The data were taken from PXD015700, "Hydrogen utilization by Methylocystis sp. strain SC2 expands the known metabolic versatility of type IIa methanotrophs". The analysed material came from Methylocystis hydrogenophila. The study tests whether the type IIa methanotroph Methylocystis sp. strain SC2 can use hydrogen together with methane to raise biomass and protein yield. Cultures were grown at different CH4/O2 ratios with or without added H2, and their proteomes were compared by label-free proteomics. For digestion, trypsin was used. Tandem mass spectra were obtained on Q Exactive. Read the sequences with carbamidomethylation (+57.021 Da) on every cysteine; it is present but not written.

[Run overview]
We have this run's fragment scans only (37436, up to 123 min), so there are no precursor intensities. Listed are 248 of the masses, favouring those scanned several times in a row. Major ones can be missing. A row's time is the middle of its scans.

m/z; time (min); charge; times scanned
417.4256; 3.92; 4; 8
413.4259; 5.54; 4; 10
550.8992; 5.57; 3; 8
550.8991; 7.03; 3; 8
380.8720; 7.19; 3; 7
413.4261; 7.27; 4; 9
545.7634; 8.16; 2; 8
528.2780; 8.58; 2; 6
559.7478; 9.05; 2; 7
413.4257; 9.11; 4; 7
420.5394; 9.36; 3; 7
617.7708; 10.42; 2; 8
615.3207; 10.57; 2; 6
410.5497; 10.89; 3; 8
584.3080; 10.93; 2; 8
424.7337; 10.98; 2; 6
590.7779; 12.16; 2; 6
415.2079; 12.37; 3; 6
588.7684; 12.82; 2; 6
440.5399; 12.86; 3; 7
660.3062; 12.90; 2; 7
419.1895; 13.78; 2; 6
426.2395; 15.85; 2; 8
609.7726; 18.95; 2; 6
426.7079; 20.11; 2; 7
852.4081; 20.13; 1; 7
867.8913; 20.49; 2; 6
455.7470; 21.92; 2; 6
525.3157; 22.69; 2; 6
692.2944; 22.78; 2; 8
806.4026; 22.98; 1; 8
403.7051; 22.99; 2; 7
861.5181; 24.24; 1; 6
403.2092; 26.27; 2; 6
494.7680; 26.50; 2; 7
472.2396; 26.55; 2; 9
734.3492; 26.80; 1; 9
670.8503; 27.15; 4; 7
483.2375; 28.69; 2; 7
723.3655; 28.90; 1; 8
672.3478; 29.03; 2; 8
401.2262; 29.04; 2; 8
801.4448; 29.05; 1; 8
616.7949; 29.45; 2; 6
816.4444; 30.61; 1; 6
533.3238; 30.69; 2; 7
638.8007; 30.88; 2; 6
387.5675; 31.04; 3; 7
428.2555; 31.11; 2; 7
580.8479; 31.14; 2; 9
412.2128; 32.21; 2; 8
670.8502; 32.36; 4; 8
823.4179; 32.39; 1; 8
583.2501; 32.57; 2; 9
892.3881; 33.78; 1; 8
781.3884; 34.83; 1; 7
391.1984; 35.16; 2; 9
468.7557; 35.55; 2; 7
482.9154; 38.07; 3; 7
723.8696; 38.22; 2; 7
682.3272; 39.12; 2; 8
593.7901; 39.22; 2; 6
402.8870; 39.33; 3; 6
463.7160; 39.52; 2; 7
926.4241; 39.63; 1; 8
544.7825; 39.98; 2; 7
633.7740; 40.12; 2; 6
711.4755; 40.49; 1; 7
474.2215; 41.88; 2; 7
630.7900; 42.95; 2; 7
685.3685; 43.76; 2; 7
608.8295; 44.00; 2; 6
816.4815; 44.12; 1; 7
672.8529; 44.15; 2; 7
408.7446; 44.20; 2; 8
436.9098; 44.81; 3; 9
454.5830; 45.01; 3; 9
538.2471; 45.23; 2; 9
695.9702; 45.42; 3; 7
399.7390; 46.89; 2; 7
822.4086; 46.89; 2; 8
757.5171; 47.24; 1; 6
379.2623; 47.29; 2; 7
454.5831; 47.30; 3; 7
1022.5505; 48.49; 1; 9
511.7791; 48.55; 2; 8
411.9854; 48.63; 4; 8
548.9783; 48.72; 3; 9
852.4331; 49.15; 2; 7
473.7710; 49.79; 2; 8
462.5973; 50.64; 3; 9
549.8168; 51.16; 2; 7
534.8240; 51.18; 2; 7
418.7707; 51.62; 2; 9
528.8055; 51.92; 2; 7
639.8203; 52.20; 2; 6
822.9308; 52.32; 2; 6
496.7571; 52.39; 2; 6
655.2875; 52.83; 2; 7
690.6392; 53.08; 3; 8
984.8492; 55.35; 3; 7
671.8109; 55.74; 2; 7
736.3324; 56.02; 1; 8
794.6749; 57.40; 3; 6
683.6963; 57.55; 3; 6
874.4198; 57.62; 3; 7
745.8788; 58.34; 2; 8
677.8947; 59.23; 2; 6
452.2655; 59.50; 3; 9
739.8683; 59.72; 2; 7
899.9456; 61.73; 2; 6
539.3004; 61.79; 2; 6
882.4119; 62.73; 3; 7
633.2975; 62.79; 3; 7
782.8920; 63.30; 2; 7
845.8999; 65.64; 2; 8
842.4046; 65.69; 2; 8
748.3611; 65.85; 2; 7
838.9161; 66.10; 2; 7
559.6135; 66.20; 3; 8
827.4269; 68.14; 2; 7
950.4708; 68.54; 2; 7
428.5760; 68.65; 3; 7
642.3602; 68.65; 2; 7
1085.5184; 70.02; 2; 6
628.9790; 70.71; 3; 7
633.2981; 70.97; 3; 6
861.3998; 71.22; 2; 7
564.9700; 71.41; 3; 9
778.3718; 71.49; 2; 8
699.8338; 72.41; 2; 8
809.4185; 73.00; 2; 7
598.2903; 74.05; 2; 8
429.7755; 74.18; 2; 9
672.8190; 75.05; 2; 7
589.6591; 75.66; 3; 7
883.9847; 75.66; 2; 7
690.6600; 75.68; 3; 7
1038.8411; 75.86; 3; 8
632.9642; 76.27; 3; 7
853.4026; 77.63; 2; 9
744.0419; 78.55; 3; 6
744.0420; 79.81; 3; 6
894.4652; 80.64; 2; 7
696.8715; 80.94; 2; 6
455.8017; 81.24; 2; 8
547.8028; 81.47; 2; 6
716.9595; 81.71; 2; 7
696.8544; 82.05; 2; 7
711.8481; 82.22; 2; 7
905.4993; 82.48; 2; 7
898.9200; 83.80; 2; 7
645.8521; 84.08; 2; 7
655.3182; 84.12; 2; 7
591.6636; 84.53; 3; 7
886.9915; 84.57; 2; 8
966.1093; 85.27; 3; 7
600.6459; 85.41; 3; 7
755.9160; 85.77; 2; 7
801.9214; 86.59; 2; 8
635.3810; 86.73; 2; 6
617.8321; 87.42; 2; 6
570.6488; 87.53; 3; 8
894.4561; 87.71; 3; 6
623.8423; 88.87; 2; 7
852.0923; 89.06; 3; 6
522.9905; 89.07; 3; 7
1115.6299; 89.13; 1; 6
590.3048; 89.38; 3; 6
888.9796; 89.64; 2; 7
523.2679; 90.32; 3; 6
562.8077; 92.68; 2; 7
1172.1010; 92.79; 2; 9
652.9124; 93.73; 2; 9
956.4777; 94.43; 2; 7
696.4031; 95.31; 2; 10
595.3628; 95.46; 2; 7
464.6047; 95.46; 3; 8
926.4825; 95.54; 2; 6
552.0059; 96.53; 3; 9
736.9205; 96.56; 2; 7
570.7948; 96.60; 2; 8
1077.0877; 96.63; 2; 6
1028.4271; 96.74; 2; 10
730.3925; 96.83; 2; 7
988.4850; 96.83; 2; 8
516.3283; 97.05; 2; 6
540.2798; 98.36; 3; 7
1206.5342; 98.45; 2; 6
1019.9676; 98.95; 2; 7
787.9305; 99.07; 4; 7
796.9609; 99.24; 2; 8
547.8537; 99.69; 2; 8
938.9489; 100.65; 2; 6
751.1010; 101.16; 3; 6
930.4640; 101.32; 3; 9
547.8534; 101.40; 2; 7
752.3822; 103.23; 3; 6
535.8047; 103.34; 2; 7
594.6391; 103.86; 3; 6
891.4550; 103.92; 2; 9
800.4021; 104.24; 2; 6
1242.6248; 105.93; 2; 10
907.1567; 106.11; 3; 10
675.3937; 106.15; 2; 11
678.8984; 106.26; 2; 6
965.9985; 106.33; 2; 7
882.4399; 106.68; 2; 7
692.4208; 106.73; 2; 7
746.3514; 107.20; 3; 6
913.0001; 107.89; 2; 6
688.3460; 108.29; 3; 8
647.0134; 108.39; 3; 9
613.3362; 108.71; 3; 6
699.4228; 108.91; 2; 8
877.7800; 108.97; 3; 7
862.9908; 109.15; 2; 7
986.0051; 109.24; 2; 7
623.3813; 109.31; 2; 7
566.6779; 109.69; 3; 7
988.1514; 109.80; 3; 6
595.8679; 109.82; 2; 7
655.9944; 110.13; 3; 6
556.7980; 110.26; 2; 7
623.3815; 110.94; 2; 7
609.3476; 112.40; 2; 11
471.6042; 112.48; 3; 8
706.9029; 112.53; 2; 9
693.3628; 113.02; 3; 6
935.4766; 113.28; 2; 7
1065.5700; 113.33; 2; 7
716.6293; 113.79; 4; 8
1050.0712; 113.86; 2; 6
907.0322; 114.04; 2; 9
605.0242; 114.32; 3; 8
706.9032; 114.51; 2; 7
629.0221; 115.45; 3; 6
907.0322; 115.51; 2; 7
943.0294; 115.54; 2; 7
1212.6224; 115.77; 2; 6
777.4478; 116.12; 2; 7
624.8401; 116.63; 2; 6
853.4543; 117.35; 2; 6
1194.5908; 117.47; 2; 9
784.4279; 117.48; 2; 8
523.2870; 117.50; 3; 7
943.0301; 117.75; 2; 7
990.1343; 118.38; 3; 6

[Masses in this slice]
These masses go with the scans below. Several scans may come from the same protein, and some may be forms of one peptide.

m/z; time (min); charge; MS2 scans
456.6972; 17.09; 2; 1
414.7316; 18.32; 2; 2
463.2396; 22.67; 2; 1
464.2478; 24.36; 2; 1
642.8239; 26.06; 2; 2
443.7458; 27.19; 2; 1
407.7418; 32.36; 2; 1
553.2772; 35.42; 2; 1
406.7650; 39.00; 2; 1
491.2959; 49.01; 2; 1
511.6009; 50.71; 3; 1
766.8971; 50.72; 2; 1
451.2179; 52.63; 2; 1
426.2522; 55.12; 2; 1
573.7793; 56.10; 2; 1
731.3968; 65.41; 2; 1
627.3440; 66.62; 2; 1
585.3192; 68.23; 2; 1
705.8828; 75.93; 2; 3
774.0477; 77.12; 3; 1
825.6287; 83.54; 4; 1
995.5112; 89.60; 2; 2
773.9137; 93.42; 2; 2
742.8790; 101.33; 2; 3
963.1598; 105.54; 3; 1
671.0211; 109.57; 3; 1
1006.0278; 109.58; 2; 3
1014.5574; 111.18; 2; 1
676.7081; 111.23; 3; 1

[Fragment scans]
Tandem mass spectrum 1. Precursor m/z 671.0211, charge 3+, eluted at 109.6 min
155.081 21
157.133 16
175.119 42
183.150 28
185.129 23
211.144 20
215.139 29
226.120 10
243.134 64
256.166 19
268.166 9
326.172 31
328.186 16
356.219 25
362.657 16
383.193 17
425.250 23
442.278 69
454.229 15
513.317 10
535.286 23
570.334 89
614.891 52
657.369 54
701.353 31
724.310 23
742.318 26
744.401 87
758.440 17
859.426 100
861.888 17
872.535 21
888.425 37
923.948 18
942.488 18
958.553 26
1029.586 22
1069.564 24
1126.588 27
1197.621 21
What each peak is: {"175.119": "y1", "442.278": "y4", "513.317": "y5", "570.334": "y6", "657.369": "y7", "744.401": "y8", "859.426": "y9", "1069.564": "y11", "535.286": "y11^2", "1126.588": "y12", "1197.621": "y13", "243.134": "b2", "356.219": "b3", "701.353": "b6", "942.488": "b9", "425.250": "y4-17", "215.139": "a2", "155.081": "internal GP", "157.133": "internal IA-28", "183.150": "internal PL-28", "185.129": "internal IA", "211.144": "internal PL", "226.120": "internal AGP", "268.166": "internal GPL", "326.172": "internal PLD", "328.186": "internal LVD", "383.193": "internal GPLD"}
Peptide call: IELVDMIAGPLDSSGAPGLR (almost certain, 99%)

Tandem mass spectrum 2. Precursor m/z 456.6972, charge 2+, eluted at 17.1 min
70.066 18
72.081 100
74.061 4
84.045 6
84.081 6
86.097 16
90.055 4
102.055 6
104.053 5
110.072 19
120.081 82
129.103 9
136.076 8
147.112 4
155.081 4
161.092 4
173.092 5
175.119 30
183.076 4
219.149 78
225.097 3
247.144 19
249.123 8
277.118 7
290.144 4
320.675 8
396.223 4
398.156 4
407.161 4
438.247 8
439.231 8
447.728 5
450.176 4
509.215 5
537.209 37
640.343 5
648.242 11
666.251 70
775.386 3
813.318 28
What each peak is: {"175.119": "y1", "290.144": "y2", "450.176": "y3", "537.209": "y4", "666.251": "y5", "813.318": "y6", "407.161": "y6^2", "247.144": "b2", "648.242": "y5-18", "398.156": "y6-18^2", "219.149": "a2", "249.123": "internal FE-28", "277.118": "internal FE", "72.081": "immonium V", "84.045": "immonium E-18", "102.055": "immonium E", "120.081": "immonium F"}
Peptide call: VFESCDR (almost certain, 99%)

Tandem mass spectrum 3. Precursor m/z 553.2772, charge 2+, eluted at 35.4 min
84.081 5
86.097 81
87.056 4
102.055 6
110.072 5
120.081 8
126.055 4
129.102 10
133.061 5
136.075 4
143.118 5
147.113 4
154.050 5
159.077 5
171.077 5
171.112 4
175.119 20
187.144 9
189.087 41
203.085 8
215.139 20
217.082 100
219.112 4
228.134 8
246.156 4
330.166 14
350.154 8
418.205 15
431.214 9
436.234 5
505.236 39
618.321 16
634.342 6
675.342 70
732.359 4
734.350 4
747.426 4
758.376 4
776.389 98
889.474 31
What each peak is: {"147.113": "y1", "634.342": "y6", "747.426": "y7", "129.102": "y1-18", "87.056": "a1", "84.081": "immonium K-17", "86.097": "immonium L/I", "102.055": "immonium E"}
Peptide call: NDGALTLSGEK isolated at M+1 (less likely, 30%); N(+0.98)DGALTLSGEK (less likely, 10%)
The 1 Da shift has two readings: isotope or deamidation.

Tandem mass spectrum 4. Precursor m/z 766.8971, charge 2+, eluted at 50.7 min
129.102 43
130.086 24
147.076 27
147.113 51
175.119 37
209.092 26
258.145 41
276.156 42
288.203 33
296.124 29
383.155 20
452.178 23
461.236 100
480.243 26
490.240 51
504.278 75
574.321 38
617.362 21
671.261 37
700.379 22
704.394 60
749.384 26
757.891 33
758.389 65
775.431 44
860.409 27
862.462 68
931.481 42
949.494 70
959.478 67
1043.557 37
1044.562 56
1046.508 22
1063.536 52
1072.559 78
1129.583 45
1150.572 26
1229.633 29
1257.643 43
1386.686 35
What each peak is: {"147.113": "y1", "276.156": "y2", "461.236": "y4", "574.321": "y5", "1043.557": "y9", "490.240": "b4", "700.379": "b6", "860.409": "b7", "959.478": "b8", "480.243": "b8^2", "1072.559": "b9", "1129.583": "b10", "1257.643": "b11", "1386.686": "b12", "129.102": "y1-18", "130.086": "y1-17", "258.145": "y2-18", "931.481": "a8", "1044.562": "a9", "757.891": "parent-18^2", "758.389": "parent-17^2"}
Peptide call: FRGEPICVIGQEK (almost certain, 99%)

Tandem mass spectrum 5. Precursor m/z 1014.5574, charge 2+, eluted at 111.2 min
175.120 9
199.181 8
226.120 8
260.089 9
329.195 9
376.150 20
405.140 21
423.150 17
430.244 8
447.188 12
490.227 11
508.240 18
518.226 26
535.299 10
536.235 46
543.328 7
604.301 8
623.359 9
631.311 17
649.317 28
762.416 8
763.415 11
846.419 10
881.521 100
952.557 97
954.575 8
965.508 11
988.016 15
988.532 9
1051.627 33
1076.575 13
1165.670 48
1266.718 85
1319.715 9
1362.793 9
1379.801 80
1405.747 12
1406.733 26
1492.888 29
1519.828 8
What each peak is: {"175.120": "y1", "329.195": "y3", "430.244": "y4", "543.328": "y5", "881.521": "y8", "952.557": "y9", "1051.627": "y10", "1165.670": "y11", "1266.718": "y12", "1379.801": "y13", "1492.888": "y14", "260.089": "b3", "423.150": "b4", "536.235": "b5", "649.317": "b6", "1076.575": "b10", "1362.793": "y13-17", "405.140": "b4-18", "518.226": "b5-18", "631.311": "b6-18", "508.240": "a5", "226.120": "internal PQ"}
Peptide call: DGSYLILTNVAPQLLTGPR (almost certain, 99%)

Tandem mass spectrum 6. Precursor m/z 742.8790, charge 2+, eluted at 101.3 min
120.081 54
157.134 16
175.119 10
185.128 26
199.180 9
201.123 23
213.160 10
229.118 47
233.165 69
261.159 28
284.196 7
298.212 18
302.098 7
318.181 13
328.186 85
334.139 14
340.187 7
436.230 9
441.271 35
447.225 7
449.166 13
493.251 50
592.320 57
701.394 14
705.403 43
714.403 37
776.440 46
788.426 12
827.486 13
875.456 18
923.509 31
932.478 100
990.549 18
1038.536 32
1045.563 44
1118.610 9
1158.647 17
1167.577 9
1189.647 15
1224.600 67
What each peak is: {"175.119": "y1", "436.230": "y4", "493.251": "y5", "592.320": "y6", "705.403": "y7", "776.440": "y8", "923.509": "y9", "1038.536": "y10", "1167.577": "y11", "1224.600": "y12", "261.159": "b2", "318.181": "b3", "447.225": "b4", "233.165": "a2", "157.134": "internal AI-28", "185.128": "internal AI", "213.160": "internal IV", "284.196": "internal AIV", "302.098": "internal GED", "334.139": "internal FGE", "449.166": "internal FGED", "120.081": "immonium F"}
Peptide call: LFGEDFAIVGGFGR (almost certain, 99%)
Probable co-eluting peptide: DIVLIGSSGAELGVR/2 at m/z 743.42, with b2 229.118, b3 328.186, b4 441.271, y7 701.394, y8 788.426, y9 875.456, y10 932.478, y11 1045.563, y12 1158.647

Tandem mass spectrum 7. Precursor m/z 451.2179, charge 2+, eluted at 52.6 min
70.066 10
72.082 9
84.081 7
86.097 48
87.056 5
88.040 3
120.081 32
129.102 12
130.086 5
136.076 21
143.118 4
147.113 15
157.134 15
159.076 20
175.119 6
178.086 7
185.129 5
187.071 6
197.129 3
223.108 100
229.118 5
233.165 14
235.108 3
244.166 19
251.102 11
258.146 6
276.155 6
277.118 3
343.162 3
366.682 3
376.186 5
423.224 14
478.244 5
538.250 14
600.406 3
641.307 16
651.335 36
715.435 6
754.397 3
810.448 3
What each peak is: {"147.113": "y1", "276.155": "y2", "423.224": "y3", "538.250": "y4", "651.335": "y5", "251.102": "b2", "129.102": "y1-18", "130.086": "y1-17", "258.146": "y2-18", "223.108": "a2", "229.118": "internal LD", "277.118": "internal FE", "376.186": "internal LDF", "84.081": "immonium K-17", "86.097": "immonium L/I", "88.040": "immonium D", "120.081": "immonium F", "136.076": "immonium Y"}
Peptide call: SYLDFEK (almost certain, 99%)

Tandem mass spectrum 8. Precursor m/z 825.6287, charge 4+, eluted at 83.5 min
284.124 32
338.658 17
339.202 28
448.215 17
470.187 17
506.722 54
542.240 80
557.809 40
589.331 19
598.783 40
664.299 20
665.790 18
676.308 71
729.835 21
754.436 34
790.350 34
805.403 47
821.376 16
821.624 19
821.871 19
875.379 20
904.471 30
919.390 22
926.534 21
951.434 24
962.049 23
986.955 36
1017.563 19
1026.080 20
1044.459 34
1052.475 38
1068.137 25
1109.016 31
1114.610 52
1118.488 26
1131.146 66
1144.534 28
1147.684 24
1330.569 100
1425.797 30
What each peak is: {"448.215": "y4", "676.308": "y6", "338.658": "y6^2", "790.350": "y7", "919.390": "y8", "1118.488": "y10", "1330.569": "y12", "665.790": "y12^2", "729.835": "y13^2", "951.434": "y17^2", "986.955": "y18^2", "1052.475": "y19^2", "1109.016": "y20^2", "1144.534": "y21^2", "284.124": "b3", "470.187": "b5", "875.379": "b8", "506.722": "b9^2", "542.240": "b10^2", "598.783": "b11^2", "664.299": "b12^2", "821.376": "parent-17^4", "821.624": "parent-17^4 13C", "821.871": "parent-17^4 13C2"}
Peptide call: PADADEIYHALMATQVDKPDAQENPMSADR (almost certain, 99%)

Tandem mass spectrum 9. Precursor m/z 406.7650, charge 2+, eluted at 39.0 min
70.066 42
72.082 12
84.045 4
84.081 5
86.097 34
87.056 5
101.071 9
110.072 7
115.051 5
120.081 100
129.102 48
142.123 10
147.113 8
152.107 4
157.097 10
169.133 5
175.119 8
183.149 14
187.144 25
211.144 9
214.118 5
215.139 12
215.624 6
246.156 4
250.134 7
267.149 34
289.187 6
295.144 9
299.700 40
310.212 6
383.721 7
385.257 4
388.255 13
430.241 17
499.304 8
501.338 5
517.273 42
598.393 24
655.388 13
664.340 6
What each peak is: {"147.113": "y1", "289.187": "y3", "388.255": "y4", "501.338": "y5", "598.393": "y6", "299.700": "y6^2", "215.139": "b2", "129.102": "y1-18", "187.144": "a2", "310.212": "internal PIV", "70.066": "immonium P", "72.082": "immonium V", "84.081": "immonium K-17", "86.097": "immonium L/I"}
Peptide call: LTPIVAAK (almost certain, 99%)

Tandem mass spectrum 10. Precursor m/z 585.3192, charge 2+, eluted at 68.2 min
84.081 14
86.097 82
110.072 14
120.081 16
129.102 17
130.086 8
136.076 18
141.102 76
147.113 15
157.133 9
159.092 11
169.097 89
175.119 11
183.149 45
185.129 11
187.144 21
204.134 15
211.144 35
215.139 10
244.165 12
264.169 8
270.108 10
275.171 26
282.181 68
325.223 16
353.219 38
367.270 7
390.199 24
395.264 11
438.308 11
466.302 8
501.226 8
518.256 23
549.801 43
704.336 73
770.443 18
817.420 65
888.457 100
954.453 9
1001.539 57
What each peak is: {"147.113": "y1", "204.134": "y2", "275.171": "y3", "390.199": "y4", "518.256": "y5", "704.336": "y6", "817.420": "y7", "888.457": "y8", "1001.539": "y9", "549.801": "y10^2", "169.097": "b2", "282.181": "b3", "353.219": "b4", "466.302": "b5", "129.102": "y1-18", "130.086": "y1-17", "501.226": "y5-17", "264.169": "b3-18", "141.102": "a2", "325.223": "a4", "438.308": "a5", "157.133": "internal LA-28", "183.149": "internal PL-28", "185.129": "internal LA", "211.144": "internal PL", "395.264": "internal PLAL", "84.081": "immonium K-17", "86.097": "immonium L/I", "159.092": "immonium W"}
Peptide call: APLALWQDAGK (almost certain, 99%)

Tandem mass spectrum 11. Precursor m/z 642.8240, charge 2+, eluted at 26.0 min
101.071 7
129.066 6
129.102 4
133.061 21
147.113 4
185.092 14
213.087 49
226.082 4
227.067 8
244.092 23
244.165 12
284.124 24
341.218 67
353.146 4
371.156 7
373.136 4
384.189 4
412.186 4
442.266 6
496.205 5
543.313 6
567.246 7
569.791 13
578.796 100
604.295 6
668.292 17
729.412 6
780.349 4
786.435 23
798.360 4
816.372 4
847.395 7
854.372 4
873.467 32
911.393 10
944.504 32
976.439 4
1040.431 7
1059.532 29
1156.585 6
What each peak is: no assignments
Peptide call: none found

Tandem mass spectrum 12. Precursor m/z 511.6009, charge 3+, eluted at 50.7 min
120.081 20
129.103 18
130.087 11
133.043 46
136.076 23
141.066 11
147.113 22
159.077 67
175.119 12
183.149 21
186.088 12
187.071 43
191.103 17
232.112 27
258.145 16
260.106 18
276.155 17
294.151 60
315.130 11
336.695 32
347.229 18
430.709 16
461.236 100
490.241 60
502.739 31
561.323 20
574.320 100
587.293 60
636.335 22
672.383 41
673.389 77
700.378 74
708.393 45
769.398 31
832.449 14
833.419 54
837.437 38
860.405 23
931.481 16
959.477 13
Same neutral mass as scan 4, in a different charge state and at about the same time. Recurring here: that scan's b4, b6, b7, b8, y1, y2, y4 and y5.
What each peak is: {"147.113": "y1", "276.155": "y2", "461.236": "y4", "574.320": "y5", "673.389": "y6", "833.419": "y7", "490.241": "b4", "587.293": "b5", "294.151": "b5^2", "700.378": "b6", "860.405": "b7", "430.709": "b7^2", "959.477": "b8", "129.103": "y1-18", "130.087": "y1-17", "258.145": "y2-18", "672.383": "a6", "931.481": "a8", "186.088": "internal GQ", "232.112": "internal CV-28", "260.106": "internal CV", "315.130": "internal GQE", "120.081": "immonium F", "133.043": "immonium C(cam)"}
Peptide call: FRGEPICVIGQEK (almost certain, 99%)
Probable co-eluting peptide: DAEFDVTVK/2 at m/z 512.25, with b2 187.071, y3 347.229, y5 561.323, y6 708.393, y7 837.437

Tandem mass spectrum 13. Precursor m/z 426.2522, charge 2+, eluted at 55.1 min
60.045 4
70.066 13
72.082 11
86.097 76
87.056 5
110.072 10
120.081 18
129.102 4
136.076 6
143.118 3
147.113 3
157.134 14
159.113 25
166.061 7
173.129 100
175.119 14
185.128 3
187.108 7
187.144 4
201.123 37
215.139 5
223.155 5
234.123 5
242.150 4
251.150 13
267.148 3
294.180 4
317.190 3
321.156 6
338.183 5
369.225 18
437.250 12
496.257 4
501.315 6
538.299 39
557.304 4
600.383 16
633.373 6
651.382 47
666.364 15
What each peak is: {"175.119": "y1", "338.183": "y2", "437.250": "y3", "538.299": "y4", "651.382": "y5", "201.123": "b2", "321.156": "y2-17", "633.373": "y5-18", "317.190": "y5-18^2", "60.045": "a1", "173.129": "a2", "187.144": "internal LT-28", "215.139": "internal LT", "72.082": "immonium V", "86.097": "immonium L/I", "136.076": "immonium Y"}
Peptide call: SLLTVYR (almost certain, 99%)

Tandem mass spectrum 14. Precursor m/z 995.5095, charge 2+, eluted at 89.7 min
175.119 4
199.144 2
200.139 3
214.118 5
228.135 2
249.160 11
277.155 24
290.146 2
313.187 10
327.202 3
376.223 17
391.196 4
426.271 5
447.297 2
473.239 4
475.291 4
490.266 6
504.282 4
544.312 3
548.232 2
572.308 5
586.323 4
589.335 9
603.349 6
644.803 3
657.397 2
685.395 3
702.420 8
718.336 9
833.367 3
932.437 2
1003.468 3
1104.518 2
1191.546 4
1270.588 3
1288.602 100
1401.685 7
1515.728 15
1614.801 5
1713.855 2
What each peak is: no assignments
Peptide call: none found

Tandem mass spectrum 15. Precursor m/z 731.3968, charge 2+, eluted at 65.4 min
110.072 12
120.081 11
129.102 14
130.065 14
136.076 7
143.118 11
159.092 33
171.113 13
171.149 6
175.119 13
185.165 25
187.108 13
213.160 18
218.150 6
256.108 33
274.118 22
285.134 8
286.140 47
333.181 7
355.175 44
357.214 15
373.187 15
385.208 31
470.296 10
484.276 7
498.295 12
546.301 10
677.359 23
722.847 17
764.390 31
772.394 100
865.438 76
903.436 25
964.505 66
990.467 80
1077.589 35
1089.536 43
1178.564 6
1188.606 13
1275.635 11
What each peak is: {"175.119": "y1", "677.359": "y7", "764.390": "y8", "865.438": "y9", "964.505": "y10", "1077.589": "y11", "171.113": "b2", "286.140": "b3", "385.208": "b4", "498.295": "b5", "143.118": "a2", "357.214": "a4", "470.296": "a5"}
Peptide call: GLDVLVTSGTVSSAR (almost certain, 99%)

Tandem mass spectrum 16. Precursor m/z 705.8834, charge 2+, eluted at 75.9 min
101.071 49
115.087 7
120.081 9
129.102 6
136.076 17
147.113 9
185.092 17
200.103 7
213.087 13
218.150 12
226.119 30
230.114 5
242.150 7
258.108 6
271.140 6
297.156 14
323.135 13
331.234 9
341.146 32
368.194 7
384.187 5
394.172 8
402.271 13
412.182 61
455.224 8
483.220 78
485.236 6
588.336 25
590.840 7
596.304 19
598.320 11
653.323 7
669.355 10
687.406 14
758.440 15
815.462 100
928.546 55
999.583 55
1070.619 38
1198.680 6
What each peak is: {"147.113": "y1", "218.150": "y2", "331.234": "y3", "402.271": "y4", "588.336": "y6", "687.406": "y7", "758.440": "y8", "815.462": "y9", "928.546": "y10", "999.583": "y11", "1070.619": "y12", "1198.680": "y13", "213.087": "b2", "341.146": "b3", "412.182": "b4", "483.220": "b5", "596.304": "b6", "653.323": "b7", "129.102": "y1-18", "590.840": "y13-18^2", "323.135": "b3-18", "394.172": "b4-18", "185.092": "a2", "384.187": "a4", "455.224": "a5", "200.103": "internal QA", "226.119": "internal PQ", "242.150": "internal AIG", "258.108": "internal GEA", "271.140": "internal QAA", "297.156": "internal PQA", "368.194": "internal PQAA", "101.071": "immonium Q"}
Peptide call: DPQAAIGAVGEALAK (almost certain, 99%)

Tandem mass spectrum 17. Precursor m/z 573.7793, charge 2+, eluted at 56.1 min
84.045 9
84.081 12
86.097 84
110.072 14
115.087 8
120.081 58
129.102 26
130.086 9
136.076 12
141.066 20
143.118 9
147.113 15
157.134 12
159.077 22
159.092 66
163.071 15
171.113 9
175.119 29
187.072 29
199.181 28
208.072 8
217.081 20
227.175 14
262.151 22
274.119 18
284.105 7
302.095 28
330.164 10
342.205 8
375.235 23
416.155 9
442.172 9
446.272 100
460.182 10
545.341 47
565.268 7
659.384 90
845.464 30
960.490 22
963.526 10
What each peak is: {"175.119": "y1", "262.151": "y2", "375.235": "y3", "446.272": "y4", "545.341": "y5", "659.384": "y6", "845.464": "y7", "960.490": "y8", "187.072": "b2", "302.095": "b3", "159.077": "a2", "565.268": "parent-17^2", "143.118": "internal VA-28", "171.113": "internal VA", "416.155": "internal DWN", "86.097": "immonium L/I", "159.092": "immonium W"}
Peptide call: ADDWNVALSR (almost certain, 99%)

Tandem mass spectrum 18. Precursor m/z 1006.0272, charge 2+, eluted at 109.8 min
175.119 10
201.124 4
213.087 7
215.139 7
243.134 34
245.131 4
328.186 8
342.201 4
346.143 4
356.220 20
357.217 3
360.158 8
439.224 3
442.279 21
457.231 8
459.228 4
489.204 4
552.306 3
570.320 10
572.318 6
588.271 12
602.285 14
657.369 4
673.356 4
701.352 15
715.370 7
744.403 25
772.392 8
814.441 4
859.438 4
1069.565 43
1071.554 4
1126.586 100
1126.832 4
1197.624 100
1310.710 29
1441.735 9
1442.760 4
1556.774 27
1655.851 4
The same neutral mass as scan 1, in a different charge state and at about the same time. Recurring here: scan 1's y1, y4, y7, y8, y9, y11, y12 and y13.
What each peak is: {"175.119": "y1", "442.279": "y4", "657.369": "y7", "744.403": "y8", "859.438": "y9", "1069.565": "y11", "1126.586": "y12", "1197.624": "y13", "1310.710": "y14", "1556.774": "y16", "1655.851": "y17", "243.134": "b2", "356.220": "b3", "570.320": "b5", "701.352": "b6", "814.441": "b7", "1441.735": "b14", "552.306": "b5-18", "215.139": "a2", "245.131": "internal MI", "328.186": "internal LVD", "342.201": "internal ELV", "346.143": "internal VDM", "360.158": "internal DMI", "457.231": "internal ELVD", "459.228": "internal LVDM"}
Peptide call: IELVDMIAGPLDSSGAPGLR (almost certain, 99%)

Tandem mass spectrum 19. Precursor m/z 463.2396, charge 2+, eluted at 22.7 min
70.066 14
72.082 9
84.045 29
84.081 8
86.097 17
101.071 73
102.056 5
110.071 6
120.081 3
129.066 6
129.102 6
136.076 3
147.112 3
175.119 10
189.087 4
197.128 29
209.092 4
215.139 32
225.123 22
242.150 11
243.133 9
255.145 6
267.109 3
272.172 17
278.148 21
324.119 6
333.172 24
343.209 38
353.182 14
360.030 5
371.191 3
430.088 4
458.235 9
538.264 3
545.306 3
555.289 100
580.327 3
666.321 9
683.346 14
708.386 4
What each peak is: {"175.119": "y1", "272.172": "y2", "343.209": "y3", "458.235": "y4", "555.289": "y5", "278.148": "y5^2", "683.346": "y6", "243.133": "b2", "371.191": "b3", "255.145": "y2-17", "538.264": "y5-17", "666.321": "y6-17", "333.172": "y6-18^2", "225.123": "b2-18", "353.182": "b3-18", "102.056": "a1", "215.139": "a2", "242.150": "internal LQ", "70.066": "immonium P", "84.045": "immonium E-18", "86.097": "immonium L/I", "101.071": "immonium Q"}
Peptide call: ELQPDAPR (almost certain, 99%)

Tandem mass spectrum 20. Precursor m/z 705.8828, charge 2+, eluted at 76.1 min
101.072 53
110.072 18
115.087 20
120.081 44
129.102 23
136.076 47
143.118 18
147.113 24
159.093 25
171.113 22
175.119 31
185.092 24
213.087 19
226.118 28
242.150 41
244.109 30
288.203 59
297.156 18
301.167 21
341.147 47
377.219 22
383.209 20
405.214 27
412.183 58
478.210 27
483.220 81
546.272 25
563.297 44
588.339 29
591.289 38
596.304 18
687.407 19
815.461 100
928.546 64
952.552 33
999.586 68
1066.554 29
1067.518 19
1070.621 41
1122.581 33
The same precursor as scan 16 and at about the same time. Shared peaks include that scan's b6, y1, y6, y7, y9, y10, y11 and y12.
What each peak is: {"147.113": "y1", "588.339": "y6", "687.407": "y7", "815.461": "y9", "928.546": "y10", "999.586": "y11", "1070.621": "y12", "213.087": "b2", "341.147": "b3", "412.183": "b4", "483.220": "b5", "596.304": "b6", "129.102": "y1-18", "185.092": "a2", "143.118": "internal IG-28", "171.113": "internal IG", "226.118": "internal PQ", "242.150": "internal AIG", "297.156": "internal PQA", "101.072": "immonium Q"}
Peptide call: DPQAAIGAVGEALAK (almost certain, 99%)

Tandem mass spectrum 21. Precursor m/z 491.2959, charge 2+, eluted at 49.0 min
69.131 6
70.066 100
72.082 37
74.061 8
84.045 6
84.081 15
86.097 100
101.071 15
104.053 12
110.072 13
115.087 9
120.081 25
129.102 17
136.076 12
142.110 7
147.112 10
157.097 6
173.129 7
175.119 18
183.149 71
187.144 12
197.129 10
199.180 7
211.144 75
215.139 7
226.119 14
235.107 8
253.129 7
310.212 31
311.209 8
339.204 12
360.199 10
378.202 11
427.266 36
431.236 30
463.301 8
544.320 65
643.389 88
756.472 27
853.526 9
What each peak is: {"175.119": "y1", "360.199": "y3", "431.236": "y4", "544.320": "y5", "643.389": "y6", "756.472": "y7", "853.526": "y8", "427.266": "y8^2", "226.119": "b3", "339.204": "b4", "101.071": "a2", "311.209": "a4", "183.149": "internal PL-28", "211.144": "internal PL", "310.212": "internal PLV", "70.066": "immonium P", "72.082": "immonium V", "86.097": "immonium L/I"}
Peptide call: GAPLVLANAR (almost certain, 99%)

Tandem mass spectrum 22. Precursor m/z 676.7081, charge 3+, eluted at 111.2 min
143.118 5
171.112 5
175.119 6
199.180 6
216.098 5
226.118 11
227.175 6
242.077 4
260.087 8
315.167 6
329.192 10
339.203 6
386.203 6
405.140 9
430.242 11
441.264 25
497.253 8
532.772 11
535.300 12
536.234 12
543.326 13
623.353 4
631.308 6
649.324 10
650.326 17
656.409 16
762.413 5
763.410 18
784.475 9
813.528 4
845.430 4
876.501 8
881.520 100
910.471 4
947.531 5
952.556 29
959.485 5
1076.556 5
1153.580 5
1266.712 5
The same neutral mass as scan 5, at another charge and at about the same time. Recurring here: that scan's b10, y1, y3, y4, y5, y8, y9 and y12.
What each peak is: {"175.119": "y1", "329.192": "y3", "430.242": "y4", "543.326": "y5", "656.409": "y6", "784.475": "y7", "881.520": "y8", "441.264": "y8^2", "952.556": "y9", "1266.712": "y12", "260.087": "b3", "536.234": "b5", "649.324": "b6", "762.413": "b7", "1076.556": "b10", "876.501": "y16-17^2", "242.077": "b3-18", "405.140": "b4-18", "631.308": "b6-18", "845.430": "b8-18", "959.485": "b9-18", "143.118": "internal VA-28", "171.112": "internal VA", "199.180": "internal LI-28", "216.098": "internal TN", "226.118": "internal PQ", "227.175": "internal LI", "315.167": "internal TNV", "339.203": "internal PQL", "386.203": "internal TNVA"}
Peptide call: DGSYLILTNVAPQLLTGPR (almost certain, 99%)

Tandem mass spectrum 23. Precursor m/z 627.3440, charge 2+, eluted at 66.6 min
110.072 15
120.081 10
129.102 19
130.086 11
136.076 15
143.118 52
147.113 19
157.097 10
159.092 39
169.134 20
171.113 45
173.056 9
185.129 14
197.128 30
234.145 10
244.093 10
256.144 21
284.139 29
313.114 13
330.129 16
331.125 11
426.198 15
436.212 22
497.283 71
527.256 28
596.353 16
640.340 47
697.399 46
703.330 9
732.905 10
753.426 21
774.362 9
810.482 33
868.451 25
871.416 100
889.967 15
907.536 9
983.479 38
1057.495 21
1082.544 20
What each peak is: {"497.283": "y5", "596.353": "y6", "697.399": "y7", "810.482": "y8", "173.056": "b2", "244.093": "b3", "331.125": "b4", "313.114": "b4-18", "426.198": "b5-18"}
Peptide call: DGASLLTVPAPGR (almost certain, 99%)

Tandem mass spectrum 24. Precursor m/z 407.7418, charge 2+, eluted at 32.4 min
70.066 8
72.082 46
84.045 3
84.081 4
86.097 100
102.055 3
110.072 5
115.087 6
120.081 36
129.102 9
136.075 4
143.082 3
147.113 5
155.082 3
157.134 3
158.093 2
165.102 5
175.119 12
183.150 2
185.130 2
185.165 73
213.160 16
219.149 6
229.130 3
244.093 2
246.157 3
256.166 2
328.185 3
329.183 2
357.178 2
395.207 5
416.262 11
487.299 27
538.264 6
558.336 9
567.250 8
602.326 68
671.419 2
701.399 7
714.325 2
What each peak is: {"175.119": "y1", "246.157": "y2", "416.262": "y4", "487.299": "y5", "602.326": "y6", "701.399": "y7", "213.160": "b2", "328.185": "b3", "158.093": "y1-17", "229.130": "y2-17", "185.165": "a2", "157.134": "internal IA-28", "185.130": "internal IA", "244.093": "internal DAG", "357.178": "internal DAGI", "72.082": "immonium V", "86.097": "immonium L/I"}
Peptide call: LVDAGIAR (almost certain, 99%)

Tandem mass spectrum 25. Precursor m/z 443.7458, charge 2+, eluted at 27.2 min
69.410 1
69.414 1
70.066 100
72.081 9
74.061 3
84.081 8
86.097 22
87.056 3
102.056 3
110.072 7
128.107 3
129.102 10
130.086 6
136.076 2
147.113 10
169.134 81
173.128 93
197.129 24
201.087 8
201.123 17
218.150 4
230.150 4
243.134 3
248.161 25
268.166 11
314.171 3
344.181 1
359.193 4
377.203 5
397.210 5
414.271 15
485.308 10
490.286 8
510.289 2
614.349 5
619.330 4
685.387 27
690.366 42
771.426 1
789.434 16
What each peak is: {"147.113": "y1", "248.161": "y2", "377.203": "y3", "490.286": "y4", "619.330": "y5", "690.366": "y6", "789.434": "y7", "197.129": "b2", "268.166": "b3", "397.210": "b4", "510.289": "b5", "129.102": "y1-18", "130.086": "y1-17", "230.150": "y2-18", "359.193": "y3-18", "771.426": "y7-18", "169.134": "a2", "201.087": "internal AE", "243.134": "internal EL", "314.171": "internal AEL", "344.181": "internal LET", "70.066": "immonium P", "72.081": "immonium V", "74.061": "immonium T", "84.081": "immonium K-17", "86.097": "immonium L/I", "102.056": "immonium E"}
Peptide call: PVAELETK (almost certain, 99%)

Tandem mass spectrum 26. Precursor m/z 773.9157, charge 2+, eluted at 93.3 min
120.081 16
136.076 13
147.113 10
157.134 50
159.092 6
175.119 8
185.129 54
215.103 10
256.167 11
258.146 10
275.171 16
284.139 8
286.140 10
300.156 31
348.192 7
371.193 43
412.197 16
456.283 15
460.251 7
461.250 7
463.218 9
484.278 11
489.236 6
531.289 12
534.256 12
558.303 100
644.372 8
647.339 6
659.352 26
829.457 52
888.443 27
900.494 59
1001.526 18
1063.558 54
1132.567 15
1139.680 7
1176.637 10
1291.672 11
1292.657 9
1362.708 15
What each peak is: {"147.113": "y1", "275.171": "y2", "461.250": "y3", "558.303": "y4", "659.352": "y5", "829.457": "y7", "900.494": "y8", "1063.558": "y9", "1176.637": "y10", "1291.672": "y11", "1362.708": "y12", "185.129": "b2", "256.167": "b3", "371.193": "b4", "484.278": "b5", "647.339": "b6", "258.146": "y2-17", "157.134": "a2", "456.283": "a5", "284.139": "internal PW", "300.156": "internal LAD", "348.192": "internal LYA", "412.197": "internal PWQ", "463.218": "internal ADLY", "136.076": "immonium Y", "159.092": "immonium W"}
Peptide call: ALADLYAGLTPWQK (almost certain, 99%)

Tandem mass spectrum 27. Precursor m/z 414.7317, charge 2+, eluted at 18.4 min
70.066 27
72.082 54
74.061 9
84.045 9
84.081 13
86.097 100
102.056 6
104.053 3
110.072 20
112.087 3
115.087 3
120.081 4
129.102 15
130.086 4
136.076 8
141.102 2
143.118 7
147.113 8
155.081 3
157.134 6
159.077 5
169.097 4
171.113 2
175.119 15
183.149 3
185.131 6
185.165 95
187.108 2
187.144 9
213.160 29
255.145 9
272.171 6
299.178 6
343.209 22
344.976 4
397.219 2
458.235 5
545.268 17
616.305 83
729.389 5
What each peak is: {"175.119": "y1", "272.171": "y2", "343.209": "y3", "458.235": "y4", "545.268": "y5", "616.305": "y6", "729.389": "y7", "213.160": "b2", "255.145": "y2-17", "185.165": "a2", "141.102": "internal AP-28", "159.077": "internal AS", "169.097": "internal AP", "70.066": "immonium P", "72.082": "immonium V", "86.097": "immonium L/I", "112.087": "immonium R-17"}
Peptide call: VIASDAPR (almost certain, 99%)

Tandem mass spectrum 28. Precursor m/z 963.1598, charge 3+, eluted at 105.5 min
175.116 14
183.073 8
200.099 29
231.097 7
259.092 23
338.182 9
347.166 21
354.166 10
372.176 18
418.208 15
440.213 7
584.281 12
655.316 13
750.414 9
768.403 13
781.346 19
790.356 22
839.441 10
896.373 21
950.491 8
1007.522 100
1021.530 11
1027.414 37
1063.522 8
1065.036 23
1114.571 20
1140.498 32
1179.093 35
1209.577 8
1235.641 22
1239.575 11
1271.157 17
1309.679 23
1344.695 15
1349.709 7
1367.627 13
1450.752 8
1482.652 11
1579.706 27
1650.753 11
What each peak is: no assignments
Peptide call: no reliable match

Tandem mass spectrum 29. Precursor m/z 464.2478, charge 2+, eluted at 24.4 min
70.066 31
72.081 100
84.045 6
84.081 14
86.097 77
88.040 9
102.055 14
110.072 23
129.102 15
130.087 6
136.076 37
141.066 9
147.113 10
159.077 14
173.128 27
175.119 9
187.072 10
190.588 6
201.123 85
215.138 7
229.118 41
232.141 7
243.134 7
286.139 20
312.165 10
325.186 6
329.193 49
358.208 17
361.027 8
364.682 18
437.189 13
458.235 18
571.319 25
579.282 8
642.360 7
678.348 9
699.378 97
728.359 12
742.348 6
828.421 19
What each peak is: {"175.119": "y1", "232.141": "y2", "329.193": "y3", "458.235": "y4", "571.319": "y5", "642.360": "y6", "699.378": "y7", "828.421": "y8", "229.118": "b2", "286.139": "b3", "312.165": "y3-17", "678.348": "b7-18", "201.123": "a2", "159.077": "internal EG-28", "187.072": "internal EG", "215.138": "internal LE-28", "243.134": "internal LE", "70.066": "immonium P", "72.081": "immonium V", "84.045": "immonium E-18", "86.097": "immonium L/I", "102.055": "immonium E"}
Peptide call: VEGALEPGR (almost certain, 99%)

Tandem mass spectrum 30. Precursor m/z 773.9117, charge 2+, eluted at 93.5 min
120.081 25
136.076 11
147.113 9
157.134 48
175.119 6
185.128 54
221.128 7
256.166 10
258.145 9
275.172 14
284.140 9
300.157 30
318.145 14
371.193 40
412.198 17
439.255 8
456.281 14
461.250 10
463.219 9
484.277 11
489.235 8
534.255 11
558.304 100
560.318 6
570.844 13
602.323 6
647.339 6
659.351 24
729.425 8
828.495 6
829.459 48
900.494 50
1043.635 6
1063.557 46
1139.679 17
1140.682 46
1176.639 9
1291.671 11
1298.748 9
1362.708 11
Same precursor as scan 26 and at about the same time. Shared peaks include that scan's y4, y5, y7, y8, y9, y10, y11 and y12.
What each peak is: {"147.113": "y1", "275.172": "y2", "461.250": "y3", "558.304": "y4", "659.351": "y5", "829.459": "y7", "900.494": "y8", "1063.557": "y9", "1176.639": "y10", "1291.671": "y11", "1362.708": "y12", "185.128": "b2", "256.166": "b3", "371.193": "b4", "484.277": "b5", "647.339": "b6", "258.145": "y2-17", "157.134": "a2", "456.281": "a5", "284.140": "internal PW", "300.157": "internal LAD", "412.198": "internal PWQ", "463.219": "internal ADLY", "136.076": "immonium Y"}
Peptide call: ALADLYAGLTPWQK (highly likely, 90%)

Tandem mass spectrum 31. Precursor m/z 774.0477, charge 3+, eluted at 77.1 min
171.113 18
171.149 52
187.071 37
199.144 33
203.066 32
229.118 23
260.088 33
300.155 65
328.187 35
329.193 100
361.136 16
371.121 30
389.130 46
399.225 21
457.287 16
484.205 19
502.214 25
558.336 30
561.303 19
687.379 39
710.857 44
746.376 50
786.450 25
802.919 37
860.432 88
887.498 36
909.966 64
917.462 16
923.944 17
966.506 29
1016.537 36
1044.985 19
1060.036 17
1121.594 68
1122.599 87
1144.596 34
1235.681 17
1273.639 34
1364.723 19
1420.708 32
What each peak is: {"329.193": "y3", "457.287": "y4", "558.336": "y5", "687.379": "y6", "786.450": "y7", "887.498": "y8", "1016.537": "y9", "1144.596": "y10", "1273.639": "y11", "1420.708": "y12", "710.857": "y12^2", "746.376": "y13^2", "802.919": "y14^2", "860.432": "y15^2", "909.966": "y16^2", "966.506": "y17^2", "203.066": "b2", "260.088": "b3", "389.130": "b4", "502.214": "b5", "371.121": "b4-18", "484.205": "b5-18", "361.136": "a4", "187.071": "internal GE", "229.118": "internal DL", "300.155": "internal GEL", "328.187": "internal LVD", "399.225": "internal GELV"}
Peptide call: SDGELVDLAFEQETVETKPGR (almost certain, 99%)

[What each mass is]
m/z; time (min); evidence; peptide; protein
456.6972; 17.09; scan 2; VFESCDR; ActR/PrrA/RegA family redox response regulator transcription factor (A0ABX6EFT5)
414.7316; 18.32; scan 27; VIASDAPR; Alpha-2-macroglobulin family protein (A0ABX6EJY4)
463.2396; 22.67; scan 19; ELQPDAPR; Alpha-2-macroglobulin family protein (A0ABX6EJY4)
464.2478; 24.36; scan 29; VEGALEPGR; Alpha-2-macroglobulin family protein (A0ABX6EJY4)
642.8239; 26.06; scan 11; unlabelled; -
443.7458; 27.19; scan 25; PVAELETK; accA
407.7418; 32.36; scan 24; LVDAGIAR; Alpha-2-macroglobulin family protein (A0ABX6EJY4)
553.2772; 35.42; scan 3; NDGALTLSGEK isolated at M+1 (only a guess); Alpha-2-macroglobulin family protein (A0ABX6EJY4), if the peptide is right
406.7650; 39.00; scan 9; LTPIVAAK; Alpha-2-macroglobulin family protein (A0ABX6EJY4)
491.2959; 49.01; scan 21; GAPLVLANAR; 3-deoxy-D-manno-octulosonic acid transferase (A0A3G8M4G8)
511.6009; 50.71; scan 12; FRGEPICVIGQEK; accA
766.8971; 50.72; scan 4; FRGEPICVIGQEK; accA
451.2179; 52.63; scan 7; SYLDFEK; accA
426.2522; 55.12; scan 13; SLLTVYR; 3-deoxy-D-manno-octulosonic acid transferase (A0A3G8M4G8)
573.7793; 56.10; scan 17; ADDWNVALSR; Alpha-2-macroglobulin family protein (A0ABX6EJY4)
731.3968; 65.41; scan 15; GLDVLVTSGTVSSAR; 3-deoxy-D-manno-octulosonic acid transferase (A0A3G8M4G8)
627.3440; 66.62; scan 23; DGASLLTVPAPGR; Alpha-2-macroglobulin family protein (A0ABX6EJY4)
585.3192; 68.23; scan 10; APLALWQDAGK; Alpha-2-macroglobulin family protein (A0ABX6EJY4)
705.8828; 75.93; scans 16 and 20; DPQAAIGAVGEALAK; accA
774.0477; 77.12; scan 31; SDGELVDLAFEQETVETKPGR; Alpha-2-macroglobulin family protein (A0ABX6EJY4)
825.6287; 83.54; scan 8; PADADEIYHALMATQVDKPDAQENPMSADR; ActR/PrrA/RegA family redox response regulator transcription factor (A0ABX6EFT5)
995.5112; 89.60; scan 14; unlabelled; -
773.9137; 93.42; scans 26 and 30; ALADLYAGLTPWQK; accA
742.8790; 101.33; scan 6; LFGEDFAIVGGFGR; accA
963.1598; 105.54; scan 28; unlabelled; -
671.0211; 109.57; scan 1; IELVDMIAGPLDSSGAPGLR; Alpha-2-macroglobulin family protein (A0ABX6EJY4)
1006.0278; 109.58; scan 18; IELVDMIAGPLDSSGAPGLR; Alpha-2-macroglobulin family protein (A0ABX6EJY4)
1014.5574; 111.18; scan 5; DGSYLILTNVAPQLLTGPR; a variant or close relative of Alpha-2-macroglobulin family protein (A0ABX6EJY4)
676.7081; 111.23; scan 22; DGSYLILTNVAPQLLTGPR; a variant or close relative of Alpha-2-macroglobulin family protein (A0ABX6EJY4)

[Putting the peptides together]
- Scans 1, 5, 9, 10, 17, 18, 19, 22, 23, 24, 27, 29 and 31: 11 peptides of Alpha-2-macroglobulin family protein (F7D13_12445, A0ABX6EJY4, Methylocystis rosea) or of its close relatives. Scan 3 may belong here too.
- Scans 2 and 8: 2 peptides of ActR/PrrA/RegA family redox response regulator transcription factor (F7D13_01580, A0ABX6EFT5, Methylocystis rosea). These scans cover residues 127-156 and 165-171 of its 197 residues.
- Scans 4, 6, 7, 12, 16, 20, 25, 26 and 30: 6 peptides of Acetyl-coenzyme A carboxylase carboxyl transferase subunit alpha (accA, A0ABX6EEH4, Methylocystis rosea). These scans cover residues 3-17, 47-60, 91-117 and 275-289 of its 321 residues.
- Scans 13, 15 and 21: 3 peptides of 3-deoxy-D-manno-octulosonic acid transferase (EHO51_05315, A0A3G8M4G8, Methylocystis rosea). These scans cover residues 2-8, 77-91 and 145-154 of its 425 residues.